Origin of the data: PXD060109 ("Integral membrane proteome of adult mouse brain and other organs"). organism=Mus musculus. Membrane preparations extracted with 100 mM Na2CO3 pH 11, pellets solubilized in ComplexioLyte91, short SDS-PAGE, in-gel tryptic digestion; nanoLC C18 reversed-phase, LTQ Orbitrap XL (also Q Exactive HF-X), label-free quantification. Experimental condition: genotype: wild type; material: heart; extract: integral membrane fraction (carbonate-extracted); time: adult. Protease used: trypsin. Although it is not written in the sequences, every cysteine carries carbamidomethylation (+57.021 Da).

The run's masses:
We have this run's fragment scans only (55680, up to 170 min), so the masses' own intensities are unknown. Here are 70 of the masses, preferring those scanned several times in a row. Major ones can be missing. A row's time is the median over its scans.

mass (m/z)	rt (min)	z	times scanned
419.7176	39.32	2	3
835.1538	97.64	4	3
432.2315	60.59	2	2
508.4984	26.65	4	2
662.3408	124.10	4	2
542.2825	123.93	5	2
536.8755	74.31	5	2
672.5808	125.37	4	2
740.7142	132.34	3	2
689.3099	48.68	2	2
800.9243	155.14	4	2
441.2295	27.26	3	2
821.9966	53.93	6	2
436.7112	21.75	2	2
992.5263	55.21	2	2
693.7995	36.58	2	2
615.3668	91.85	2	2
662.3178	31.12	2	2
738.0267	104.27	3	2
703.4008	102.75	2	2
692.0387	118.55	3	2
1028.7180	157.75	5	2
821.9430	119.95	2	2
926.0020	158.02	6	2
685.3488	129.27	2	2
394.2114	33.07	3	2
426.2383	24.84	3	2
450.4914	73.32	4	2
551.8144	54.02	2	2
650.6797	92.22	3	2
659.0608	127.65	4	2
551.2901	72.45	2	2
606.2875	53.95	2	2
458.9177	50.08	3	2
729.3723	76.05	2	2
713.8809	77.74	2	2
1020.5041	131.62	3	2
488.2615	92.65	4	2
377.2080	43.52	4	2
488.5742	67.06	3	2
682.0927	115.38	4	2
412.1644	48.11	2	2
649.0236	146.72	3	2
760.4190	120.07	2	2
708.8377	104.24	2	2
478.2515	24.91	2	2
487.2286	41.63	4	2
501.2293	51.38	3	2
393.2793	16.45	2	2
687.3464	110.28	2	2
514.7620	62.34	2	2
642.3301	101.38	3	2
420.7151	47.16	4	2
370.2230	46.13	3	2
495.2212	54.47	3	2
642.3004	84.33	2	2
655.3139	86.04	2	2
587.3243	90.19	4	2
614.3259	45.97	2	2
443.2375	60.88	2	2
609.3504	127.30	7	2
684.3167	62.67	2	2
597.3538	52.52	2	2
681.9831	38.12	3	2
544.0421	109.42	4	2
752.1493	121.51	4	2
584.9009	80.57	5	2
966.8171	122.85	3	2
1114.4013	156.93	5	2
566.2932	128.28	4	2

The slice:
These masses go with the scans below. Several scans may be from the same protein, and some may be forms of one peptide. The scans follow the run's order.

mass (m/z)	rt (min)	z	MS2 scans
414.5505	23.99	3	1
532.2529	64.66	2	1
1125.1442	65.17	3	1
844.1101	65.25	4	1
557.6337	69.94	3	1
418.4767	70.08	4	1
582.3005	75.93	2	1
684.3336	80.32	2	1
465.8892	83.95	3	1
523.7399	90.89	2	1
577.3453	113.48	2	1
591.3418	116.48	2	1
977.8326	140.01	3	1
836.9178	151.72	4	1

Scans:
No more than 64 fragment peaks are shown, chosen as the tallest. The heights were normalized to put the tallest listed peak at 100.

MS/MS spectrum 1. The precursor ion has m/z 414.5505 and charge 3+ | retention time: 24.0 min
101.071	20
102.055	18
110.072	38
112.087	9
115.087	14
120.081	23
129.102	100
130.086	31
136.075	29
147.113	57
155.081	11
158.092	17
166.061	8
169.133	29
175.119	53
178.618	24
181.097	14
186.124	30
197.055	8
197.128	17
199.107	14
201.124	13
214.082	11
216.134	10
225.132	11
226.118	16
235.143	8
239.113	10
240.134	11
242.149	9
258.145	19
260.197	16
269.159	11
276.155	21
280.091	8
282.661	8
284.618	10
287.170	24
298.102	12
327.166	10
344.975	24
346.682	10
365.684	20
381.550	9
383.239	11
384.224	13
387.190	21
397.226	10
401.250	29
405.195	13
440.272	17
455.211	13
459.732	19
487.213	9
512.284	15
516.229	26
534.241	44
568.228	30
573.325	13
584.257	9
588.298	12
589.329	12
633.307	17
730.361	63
First choice: GKTPQPVEEEK (prob. 99%)
Peak assignments: y_1-H2O 129.102, y_6 730.361, y_1 147.113, y_4 534.241, y_1-NH3 130.086, b_2 186.124, y_4-H2O 516.229, b_3 287.170, y_3-H2O 387.190, y_2 276.155, y_6++ 365.684, immonium Q 101.071, y_2-H2O 258.145, immonium E 102.055, y_5 633.307, b_5 512.284, b_4 384.224, y_3 405.195, internal PVEE 455.211, b_3-H2O 269.159, internal TPQ 327.166, internal PVEEE 584.257

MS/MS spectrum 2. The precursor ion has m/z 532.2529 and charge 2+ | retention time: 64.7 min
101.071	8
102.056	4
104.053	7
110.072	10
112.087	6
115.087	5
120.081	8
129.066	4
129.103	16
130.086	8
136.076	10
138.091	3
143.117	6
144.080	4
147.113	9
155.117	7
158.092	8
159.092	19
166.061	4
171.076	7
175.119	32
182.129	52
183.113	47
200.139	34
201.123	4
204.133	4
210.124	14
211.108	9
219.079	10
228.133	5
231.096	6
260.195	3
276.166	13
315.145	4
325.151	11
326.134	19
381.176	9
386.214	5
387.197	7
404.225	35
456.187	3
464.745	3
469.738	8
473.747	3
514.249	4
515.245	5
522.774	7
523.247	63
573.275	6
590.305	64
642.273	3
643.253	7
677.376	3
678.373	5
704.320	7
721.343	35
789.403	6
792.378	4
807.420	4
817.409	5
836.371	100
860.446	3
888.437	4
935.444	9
First choice: QVDMWQTR (prob. 99%)
Peak assignments: y_6 836.371, y_4 590.305, p-H2O++ 523.247, y_3 404.225, y_5 721.343, a_2 200.139, y_1 175.119, immonium W 159.092, b_3-NH3 326.134, b_2-H2O 210.124, y_2 276.166, b_3-H2O 325.151, y_7 935.444, b_2-NH3 211.108, y_1-NH3 158.092, a_1 101.071, immonium M 104.053, y_3-NH3 387.197, b_5-NH3 643.253, y_5-NH3 704.320, immonium R-NH3 112.087, y_4-NH3 573.275, b_2 228.133, y_3-H2O 386.214, internal WQ 315.145, b_5-H2O 642.273, b_4-H2O 456.187

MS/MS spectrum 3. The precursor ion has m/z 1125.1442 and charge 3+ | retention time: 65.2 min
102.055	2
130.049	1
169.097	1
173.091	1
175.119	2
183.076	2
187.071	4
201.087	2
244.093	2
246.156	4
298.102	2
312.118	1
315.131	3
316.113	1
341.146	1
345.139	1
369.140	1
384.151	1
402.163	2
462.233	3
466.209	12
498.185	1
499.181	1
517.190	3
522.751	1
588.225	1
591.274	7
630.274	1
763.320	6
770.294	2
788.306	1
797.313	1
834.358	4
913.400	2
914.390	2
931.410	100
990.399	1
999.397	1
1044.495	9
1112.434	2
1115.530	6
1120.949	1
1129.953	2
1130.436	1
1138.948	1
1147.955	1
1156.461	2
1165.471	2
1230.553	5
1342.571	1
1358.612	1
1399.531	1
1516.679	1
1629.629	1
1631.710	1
First choice: EAEGEGNTGSDHQSTELDGTQDAIPAGDESEAR (prob. 99%)
Peak assignments: y_9 931.410, y_9++ 466.209, y_10 1044.495, y_5 591.274, y_7 763.320, y_11 1115.530, y_12 1230.553, y_2 246.156, y_8 834.358, internal EG 187.071, internal QDA 315.131, y_4 462.233, internal QD 244.093, b_2 201.087, internal EGNT 402.163, b_2-H2O 183.076, y_9-NH3 914.390, y_1 175.119, y_9-H2O 913.400, a_1 102.055, internal EGE-H2O 298.102, b_23-H2O++ 1156.461, b_23++ 1165.471, b_8-H2O 770.294, b_22++ 1129.953, y_16 1631.710, internal PA 169.097, b_5-H2O 498.185, b_4-H2O 369.140, a_2 173.091, b_22-H2O++ 1120.949, b_3-H2O 312.118, y_13 1358.612, y_10++ 522.751, b_20-H2O++ 999.397, internal EGE 316.113, b_8 788.306, y_15 1516.679, y_6-NH3++ 345.139, b_16 1629.629, b_14 1399.531, internal PAGD 341.146

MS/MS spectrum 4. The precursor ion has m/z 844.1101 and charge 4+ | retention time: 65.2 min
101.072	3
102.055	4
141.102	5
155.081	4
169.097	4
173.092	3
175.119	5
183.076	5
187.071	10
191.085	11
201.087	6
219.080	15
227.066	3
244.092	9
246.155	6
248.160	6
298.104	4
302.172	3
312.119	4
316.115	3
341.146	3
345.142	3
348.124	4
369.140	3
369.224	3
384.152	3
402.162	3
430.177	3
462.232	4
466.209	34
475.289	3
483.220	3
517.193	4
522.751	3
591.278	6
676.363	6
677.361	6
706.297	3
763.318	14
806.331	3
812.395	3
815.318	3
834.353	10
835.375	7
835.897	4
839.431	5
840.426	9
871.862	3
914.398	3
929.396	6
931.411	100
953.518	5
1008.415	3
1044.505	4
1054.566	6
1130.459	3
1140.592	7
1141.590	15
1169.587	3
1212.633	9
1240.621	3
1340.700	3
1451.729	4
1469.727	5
Same neutral mass as scan 3, at another charge and at about the same time. Recurring here: that scan's y_4, y_5, y_7, y_8, y_9, y_9++, y_10 and y_10++.
First choice: EAEGEGNTGSDHQSTELDGTQDAIPAGDESEAR (prob. 90%)
Peak assignments: y_9 931.411, y_9++ 466.209, y_7 763.318, internal EG 187.071, y_8 834.353, internal QD 244.092, y_2 246.155, y_5 591.278, b_2 201.087, b_2-H2O 183.076, internal PA-CO 141.102, y_1 175.119, y_10 1044.505, internal PA 169.097, internal EGE-H2O 298.104, y_4 462.232, b_3-H2O 312.119, a_1 102.055, internal EGNT 402.162, immonium Q 101.072, a_2 173.092, b_20++ 1008.415, internal PAGD 341.146, b_4-H2O 369.140, b_17++ 871.862, y_9-NH3 914.398, y_10++ 522.751, y_6-NH3++ 345.142, y_6 706.297, internal EGE 316.115, b_16++ 815.318

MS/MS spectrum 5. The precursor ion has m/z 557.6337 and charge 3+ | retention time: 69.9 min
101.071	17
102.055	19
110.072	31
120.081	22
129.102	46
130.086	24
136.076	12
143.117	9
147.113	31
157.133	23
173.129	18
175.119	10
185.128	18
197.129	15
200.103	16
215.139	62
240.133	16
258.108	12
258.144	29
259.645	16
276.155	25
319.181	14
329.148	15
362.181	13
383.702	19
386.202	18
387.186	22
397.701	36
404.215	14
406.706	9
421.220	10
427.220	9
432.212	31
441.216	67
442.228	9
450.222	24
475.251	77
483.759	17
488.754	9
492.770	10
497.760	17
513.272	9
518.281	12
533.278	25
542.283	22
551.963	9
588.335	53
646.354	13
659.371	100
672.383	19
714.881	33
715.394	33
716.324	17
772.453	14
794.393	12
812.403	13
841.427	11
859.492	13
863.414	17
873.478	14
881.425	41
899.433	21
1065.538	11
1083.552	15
First choice: ELHRFESIAIAQEK (prob. 99%)
Peak assignments: y_6 659.371, y_4 475.251, b_7-H2O++ 441.216, a_2 215.139, y_5 588.335, y_1-H2O 129.102, b_7-H2O 881.425, b_6-H2O++ 397.701, y_12++ 714.881, immonium H 110.072, y_1 147.113, y_2-H2O 258.144, b_9-H2O++ 533.278, y_2 276.155, b_7++ 450.222, y_1-NH3 130.086, internal IA-CO 157.133, b_9++ 542.283, y_3-NH3 387.186, immonium F 120.081, b_7 899.433, a_1 102.055, internal IA 185.128, y_3-H2O 386.202, immonium Q 101.071, b_8-H2O++ 497.760, b_4-H2O++ 259.645, internal AQ 200.103, internal AQE 329.148, b_9 1083.552, y_3 404.215, y_7 772.453, b_3-H2O 362.181, y_8 859.492, y_11++ 646.354, b_6 812.403, internal QE 258.108, b_4-H2O 518.281, b_6-H2O 794.393, b_9-H2O 1065.538, internal IAQE 442.228, p-NH3+++ 551.963, b_6++ 406.706

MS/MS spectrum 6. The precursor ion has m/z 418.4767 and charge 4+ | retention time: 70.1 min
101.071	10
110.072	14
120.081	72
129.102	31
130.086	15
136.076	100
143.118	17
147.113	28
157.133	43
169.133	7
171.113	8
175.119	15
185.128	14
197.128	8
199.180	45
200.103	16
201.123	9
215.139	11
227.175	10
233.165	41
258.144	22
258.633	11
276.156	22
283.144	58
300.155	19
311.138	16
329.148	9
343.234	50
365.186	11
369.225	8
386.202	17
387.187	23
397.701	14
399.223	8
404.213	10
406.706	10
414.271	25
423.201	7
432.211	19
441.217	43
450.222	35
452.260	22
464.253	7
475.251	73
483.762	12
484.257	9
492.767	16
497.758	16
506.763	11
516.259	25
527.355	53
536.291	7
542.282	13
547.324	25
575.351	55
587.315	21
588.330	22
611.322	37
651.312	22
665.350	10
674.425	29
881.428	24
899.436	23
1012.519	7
The same neutral mass as scan 5, at another charge and at about the same time. The peaks in common include that scan's b_7, b_7++, b_9++, y_1, y_2, y_3, y_4 and y_5.
First choice: ELHRFESIAIAQEK (prob. 99%)
Peak assignments: y_4 475.251, immonium F 120.081, b_7-H2O++ 441.217, b_7++ 450.222, y_1-H2O 129.102, y_1 147.113, b_7-H2O 881.428, b_7 899.436, y_3-NH3 387.187, y_2 276.156, y_2-H2O 258.144, y_5 588.330, y_3-H2O 386.202, b_8-H2O++ 497.758, y_1-NH3 130.086, immonium H 110.072, b_6-H2O++ 397.701, b_9++ 542.282, b_8++ 506.763, a_2 215.139, y_3 404.213, b_6++ 406.706, b_5-H2O 665.350, immonium Q 101.071, b_4 536.291, b_8 1012.519

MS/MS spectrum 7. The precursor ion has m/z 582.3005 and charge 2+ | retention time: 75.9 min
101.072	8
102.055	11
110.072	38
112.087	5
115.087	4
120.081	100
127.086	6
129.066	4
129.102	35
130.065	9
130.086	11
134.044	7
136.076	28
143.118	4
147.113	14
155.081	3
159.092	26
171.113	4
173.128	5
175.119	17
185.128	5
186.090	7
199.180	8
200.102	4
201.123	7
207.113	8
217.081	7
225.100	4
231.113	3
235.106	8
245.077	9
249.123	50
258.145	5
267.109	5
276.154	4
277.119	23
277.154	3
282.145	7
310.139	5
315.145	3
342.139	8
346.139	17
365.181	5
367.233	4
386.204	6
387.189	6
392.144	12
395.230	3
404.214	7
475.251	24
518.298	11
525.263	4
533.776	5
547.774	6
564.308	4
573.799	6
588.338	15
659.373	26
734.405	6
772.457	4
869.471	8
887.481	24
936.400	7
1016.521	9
Against scan 6, this peptide measures about 507.29 Da lighter. Shared peaks include scan 6's y_1, y_2, y_3, y_4 and y_5. Shifted by that mass: scan 6's b_7 to 392.144 (b_3 here).
First choice: FES[+27.9949]IAIAQEK (prob. 90%)
Peak assignments: immonium F 120.081, a_2 249.123, y_1-H2O 129.102, y_6 659.373, y_8 887.481, y_4 475.251, b_2 277.119, y_5 588.338, y_1 147.113, b_3 392.144, immonium E 102.055, y_1-NH3 130.086, y_9 1016.521, internal ES[+27.9949] 245.077, y_8-H2O 869.471, immonium Q 101.072, internal ES[+27.9949]-CO 217.081, y_3 404.214, y_3-NH3 387.189, y_3-H2O 386.204, y_2-H2O 258.145, internal IA 185.128, y_2 276.154, internal AQ 200.102, y_7 772.457

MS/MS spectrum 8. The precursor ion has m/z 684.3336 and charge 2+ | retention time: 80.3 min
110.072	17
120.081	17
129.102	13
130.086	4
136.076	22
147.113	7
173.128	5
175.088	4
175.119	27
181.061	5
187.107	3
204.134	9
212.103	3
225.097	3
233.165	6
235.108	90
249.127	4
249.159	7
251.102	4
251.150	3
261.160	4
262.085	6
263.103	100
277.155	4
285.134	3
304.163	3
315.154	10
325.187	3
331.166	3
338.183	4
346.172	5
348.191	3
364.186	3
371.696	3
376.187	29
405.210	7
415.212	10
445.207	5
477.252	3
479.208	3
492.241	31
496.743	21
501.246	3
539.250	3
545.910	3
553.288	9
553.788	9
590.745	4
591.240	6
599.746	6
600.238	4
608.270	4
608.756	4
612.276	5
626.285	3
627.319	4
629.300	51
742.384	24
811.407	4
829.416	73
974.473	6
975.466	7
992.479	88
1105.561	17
First choice: DFIYSLHSTER (prob. 99%)
Peak assignments: b_2 263.103, a_2 235.108, y_8 992.479, y_7 829.416, y_5 629.300, y_4 492.241, b_3 376.187, y_1 175.119, y_6 742.384, immonium Y 136.076, y_8++ 496.743, immonium H 110.072, immonium F 120.081, y_9 1105.561, y_7++ 415.212, y_5++ 315.154, y_9++ M+1 553.788, y_9++ 553.288, internal IY-CO 249.159, y_3 405.210, internal FI-CO 233.165, y_8-H2O 974.473, y_5-NH3 612.276, y_7-H2O 811.407, internal SLH 338.183, b_5-H2O 608.270, internal IY 277.155, internal YS 251.102, internal FI 261.160, y_6++ 371.696, internal IYS 364.186, internal YSLH 501.246, b_4 539.250, internal HS 225.097, a_3 348.191, b_5 626.285, internal LH 251.150, y_2 304.163

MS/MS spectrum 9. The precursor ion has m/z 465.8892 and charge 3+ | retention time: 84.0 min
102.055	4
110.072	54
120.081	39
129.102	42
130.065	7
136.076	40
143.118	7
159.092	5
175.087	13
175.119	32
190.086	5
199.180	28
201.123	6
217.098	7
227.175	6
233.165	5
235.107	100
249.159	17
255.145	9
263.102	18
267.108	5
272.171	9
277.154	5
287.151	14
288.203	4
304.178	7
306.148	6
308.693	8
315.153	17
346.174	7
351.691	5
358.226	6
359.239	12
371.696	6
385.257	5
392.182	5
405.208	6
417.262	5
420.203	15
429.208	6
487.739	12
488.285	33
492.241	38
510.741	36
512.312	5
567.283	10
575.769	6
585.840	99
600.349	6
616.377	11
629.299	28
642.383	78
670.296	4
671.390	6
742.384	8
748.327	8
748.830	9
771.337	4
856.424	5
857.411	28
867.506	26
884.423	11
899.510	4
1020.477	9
Relative to scan 8, the neutral mass is about 27.99 Da heavier. The peaks in common include that scan's b_2, y_1, y_3, y_4, y_5, y_5++, y_6 and y_6++. Moved by the same mass, divided by the ion's charge: that scan's y_7 to 857.411, y_7++ to 429.208, y_8 to 1020.477, y_8++ to 510.741, y_9++ to 567.283.
First choice: DFIYS[+27.9949]LHSTER (prob. 90%)
Peak assignments: a_2 235.107, immonium H 110.072, immonium Y 136.076, immonium F 120.081, y_4 492.241, y_8++ 510.741, y_1 175.119, y_5 629.299, y_7 857.411, b_2 263.102, y_5++ 315.153, internal IY-CO 249.159, y_7-H2O++ 420.203, y_9++ 567.283, y_8 1020.477, y_6 742.384, y_5-H2O++ 306.148, y_7++ 429.208, y_3 405.208, y_6++ 371.696, internal IYS[+27.9949] 392.182, internal IY 277.154, immonium E 102.055

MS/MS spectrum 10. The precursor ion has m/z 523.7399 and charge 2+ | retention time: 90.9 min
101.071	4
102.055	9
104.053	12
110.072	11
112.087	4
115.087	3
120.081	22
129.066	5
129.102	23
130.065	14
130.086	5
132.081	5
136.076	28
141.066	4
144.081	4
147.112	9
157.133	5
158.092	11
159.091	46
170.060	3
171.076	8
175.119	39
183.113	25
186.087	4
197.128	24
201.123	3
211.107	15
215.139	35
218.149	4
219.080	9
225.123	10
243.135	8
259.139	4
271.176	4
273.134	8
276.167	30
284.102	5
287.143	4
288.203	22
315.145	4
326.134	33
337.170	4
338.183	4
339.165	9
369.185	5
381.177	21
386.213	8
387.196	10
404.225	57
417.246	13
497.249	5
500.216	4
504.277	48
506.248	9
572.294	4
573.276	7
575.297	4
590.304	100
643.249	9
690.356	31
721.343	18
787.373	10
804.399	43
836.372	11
Against scan 2, this peptide measures about 17.03 Da lighter. Recurring here: that scan's y_1, y_2, y_3, y_4, y_5 and y_6. Moved by the same mass: that scan's b_2 to 211.107.
First choice: [-17.0265]-QVDMWQTR (prob. 99%)
Peak assignments: y_4 590.304, y_3 404.225, immonium W 159.091, y_1 175.119, b_3 326.134, y_2 276.167, a_2 183.113, y_5 721.343, b_2 211.107, immonium M 104.053, y_6 836.372, y_1-NH3 158.092, y_3-NH3 387.196, b_5 643.249, y_3-H2O 386.213, y_4-NH3 573.276, y_4-H2O 572.294, internal WQ 315.145, y_4-NH3++ 287.143, immonium Q 101.071, y_2-NH3 259.139, immonium R-NH3 112.087
Probably co-isolated: ELNWSELR/2 at m/z 523.77, with b_2 243.135, y_2 288.203, y_3 417.246, y_4 504.277, y_5 690.356, y_6 804.399

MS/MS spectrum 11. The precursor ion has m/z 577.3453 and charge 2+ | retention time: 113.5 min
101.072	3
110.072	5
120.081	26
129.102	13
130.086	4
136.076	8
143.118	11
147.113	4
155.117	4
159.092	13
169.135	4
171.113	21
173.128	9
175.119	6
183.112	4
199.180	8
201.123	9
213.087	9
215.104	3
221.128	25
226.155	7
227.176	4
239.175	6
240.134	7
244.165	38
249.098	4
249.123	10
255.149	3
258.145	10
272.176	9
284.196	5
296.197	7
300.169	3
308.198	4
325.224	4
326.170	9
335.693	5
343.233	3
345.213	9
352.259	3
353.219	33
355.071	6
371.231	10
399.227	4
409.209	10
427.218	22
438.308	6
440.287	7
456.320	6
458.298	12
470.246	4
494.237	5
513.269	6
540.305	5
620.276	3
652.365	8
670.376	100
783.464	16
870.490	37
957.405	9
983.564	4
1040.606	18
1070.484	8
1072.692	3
First choice: LGLSIPDLTPK (prob. 99%)
Peak assignments: y_6 670.376, y_2 244.165, y_8 870.490, b_4-H2O 353.219, internal PDLT 427.218, b_2 171.113, y_10 1040.606, y_7 783.464, y_1-H2O 129.102, y_4 458.298, a_2 143.118, internal GLS 258.145, b_4 371.231, y_3 345.213, internal IPD 326.170, internal LS 201.123, internal LS-CO 173.128, internal PD 213.087, y_6-H2O 652.365, y_4-H2O 440.287, internal GLS-H2O 240.134, y_2-H2O 226.155, y_6++ 335.693, b_3 284.196, y_1 147.113, y_1-NH3 130.086, internal LS-H2O 183.112, a_4 343.233

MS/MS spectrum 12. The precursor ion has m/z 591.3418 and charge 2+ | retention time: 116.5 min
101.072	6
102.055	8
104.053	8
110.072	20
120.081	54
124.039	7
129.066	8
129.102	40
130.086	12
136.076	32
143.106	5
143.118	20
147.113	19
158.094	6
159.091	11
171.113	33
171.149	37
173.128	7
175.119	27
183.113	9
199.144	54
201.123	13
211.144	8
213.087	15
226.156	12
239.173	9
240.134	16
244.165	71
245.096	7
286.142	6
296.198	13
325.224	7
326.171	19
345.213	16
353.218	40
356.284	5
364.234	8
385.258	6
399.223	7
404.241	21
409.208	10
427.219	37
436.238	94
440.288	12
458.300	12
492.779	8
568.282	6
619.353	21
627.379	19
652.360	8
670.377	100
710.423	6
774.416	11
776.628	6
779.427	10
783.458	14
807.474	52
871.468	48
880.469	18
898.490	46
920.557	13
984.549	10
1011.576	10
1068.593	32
Relative to scan 11, this peptide measures about 27.99 Da heavier. Recurring here: scan 11's b_2, y_1, y_2, y_3, y_4, y_6 and y_7. Moved by the same mass: scan 11's b_4 to 399.223, y_8 to 898.490, y_10 to 1068.593.
First choice: LGLS[+27.9949]IPDLTPK (prob. 90%)
Peak assignments: y_6 670.377, y_2 244.165, y_8 898.490, y_1-H2O 129.102, internal PDLT 427.219, b_2 171.113, y_10 1068.593, a_2 143.118, internal S[+27.9949]IP 326.171, y_1 147.113, y_8-H2O 880.469, y_3 345.213, y_7 783.458, y_1-NH3 130.086, y_4 458.300, y_2-H2O 226.156, y_4-H2O 440.288, y_9 1011.576, y_6-H2O 652.360, b_4 399.223, internal GLS[+27.9949] 286.142

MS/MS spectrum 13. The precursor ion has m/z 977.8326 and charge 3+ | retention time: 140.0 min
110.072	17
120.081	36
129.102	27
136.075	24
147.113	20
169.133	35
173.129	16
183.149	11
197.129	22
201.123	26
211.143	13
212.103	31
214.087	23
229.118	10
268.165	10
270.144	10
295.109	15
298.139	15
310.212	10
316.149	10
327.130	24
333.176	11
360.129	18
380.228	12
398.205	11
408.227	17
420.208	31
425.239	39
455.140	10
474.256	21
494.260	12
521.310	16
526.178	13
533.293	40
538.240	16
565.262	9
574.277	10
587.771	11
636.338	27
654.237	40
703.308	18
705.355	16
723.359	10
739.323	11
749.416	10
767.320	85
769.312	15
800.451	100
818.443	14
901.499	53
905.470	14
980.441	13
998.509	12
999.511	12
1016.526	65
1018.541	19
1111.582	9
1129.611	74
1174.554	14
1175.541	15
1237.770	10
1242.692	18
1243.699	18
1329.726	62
First choice: FM[+15.9949]CAQLPNPVLDSISIIDTPGILSGEK (prob. 99%)
Peak assignments: y_8 800.451, b_6 767.320, y_11 1129.611, y_10 1016.526, y_13 1329.726, y_9 901.499, y_5 533.293, b_5 654.237, internal PVLD 425.239, immonium F 120.081, internal PV-CO 169.133, internal PN 212.103, y_4 420.208, y_1-H2O 129.102, internal PNPVLD 636.338, internal SI 201.123, internal PV 197.129, y_1 147.113, y_12 M+1 1243.699, y_12 1242.692, internal PNPV 408.227, internal PNPVL 521.310, internal SI-CO 173.129, b_2 295.109, internal LP 211.143, b_4 526.178, y_10-H2O M+1 999.511, y_10-H2O 998.509, y_3 333.176, a_6 739.323, internal LP-CO 183.149, y_3-NH3 316.149, internal LD 229.118, internal PVL 310.212, b_3 455.140, internal PGI 268.165

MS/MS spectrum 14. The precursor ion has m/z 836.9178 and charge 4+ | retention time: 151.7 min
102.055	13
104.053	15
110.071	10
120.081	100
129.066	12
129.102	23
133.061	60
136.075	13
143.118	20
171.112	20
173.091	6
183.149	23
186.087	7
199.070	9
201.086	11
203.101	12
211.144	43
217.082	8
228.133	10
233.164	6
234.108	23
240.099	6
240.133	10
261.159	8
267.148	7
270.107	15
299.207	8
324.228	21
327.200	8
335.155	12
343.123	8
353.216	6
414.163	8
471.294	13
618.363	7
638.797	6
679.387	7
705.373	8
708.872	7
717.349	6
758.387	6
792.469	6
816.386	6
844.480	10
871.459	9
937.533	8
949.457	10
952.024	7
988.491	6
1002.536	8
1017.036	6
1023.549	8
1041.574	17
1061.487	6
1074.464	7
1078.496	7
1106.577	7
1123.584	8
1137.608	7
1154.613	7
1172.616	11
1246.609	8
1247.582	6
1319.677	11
First choice: AVGVTIGCILGMFPLIFFGGSEEDEKLETTN (prob. 90%)
Peak assignments: immonium F 120.081, y_1 133.061, internal PL 211.144, internal PL-CO 183.149, y_2 234.108, internal PLI 324.228, a_2 143.118, b_2 171.112, b_11 1041.574, immonium M 104.053, immonium E 102.055, internal FPLI 471.294, y_3 335.155, internal TT 203.101, b_13 1319.677, b_12 1172.616, b_3 228.133, y_8 949.457, b_9 871.459, a_4 299.207, internal IF 261.159, b_11-H2O 1023.549, y_2-NH3 217.082, b_4 327.200, y_6 705.373, y_9 1078.496, b_12-H2O 1154.613, internal PLIFF 618.363, b_8 758.387, internal IF-CO 233.164

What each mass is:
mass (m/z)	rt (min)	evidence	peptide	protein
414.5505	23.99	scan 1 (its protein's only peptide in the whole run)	GKTPQPVEEEK	Smim12 (rests on one peptide)
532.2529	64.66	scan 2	QVDMWQTR	Tmem65
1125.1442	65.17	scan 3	EAEGEGNTGSDHQSTELDGTQDAIPAGDESEAR	Srl
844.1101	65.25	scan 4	EAEGEGNTGSDHQSTELDGTQDAIPAGDESEAR	Srl
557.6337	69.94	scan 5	ELHRFESIAIAQEK	Tmem65
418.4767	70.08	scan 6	ELHRFESIAIAQEK	Tmem65
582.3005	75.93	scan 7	FES[+27.9949]IAIAQEK	Tmem65
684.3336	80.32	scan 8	DFIYSLHSTER	Tmem65
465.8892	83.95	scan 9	DFIYS[+27.9949]LHSTER	Tmem65
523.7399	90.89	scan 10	[-17.0265]-QVDMWQTR	Tmem65
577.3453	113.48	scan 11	LGLSIPDLTPK	Tmem65
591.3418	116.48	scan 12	LGLS[+27.9949]IPDLTPK	Tmem65
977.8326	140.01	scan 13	FM[+15.9949]CAQLPNPVLDSISIIDTPGILSGEK	Ehd1
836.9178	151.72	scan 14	AVGVTIGCILGMFPLIFFGGSEEDEKLETTN	Tmem65

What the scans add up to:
- Scans 2, 5, 6, 7, 8, 9, 10, 11, 12 and 14: 6 peptides of Transmembrane protein 65 (Tmem65, Q4VAE3). These scans cover residues 68-78, 84-97, 178-196 and 204-234 of its 234 residues.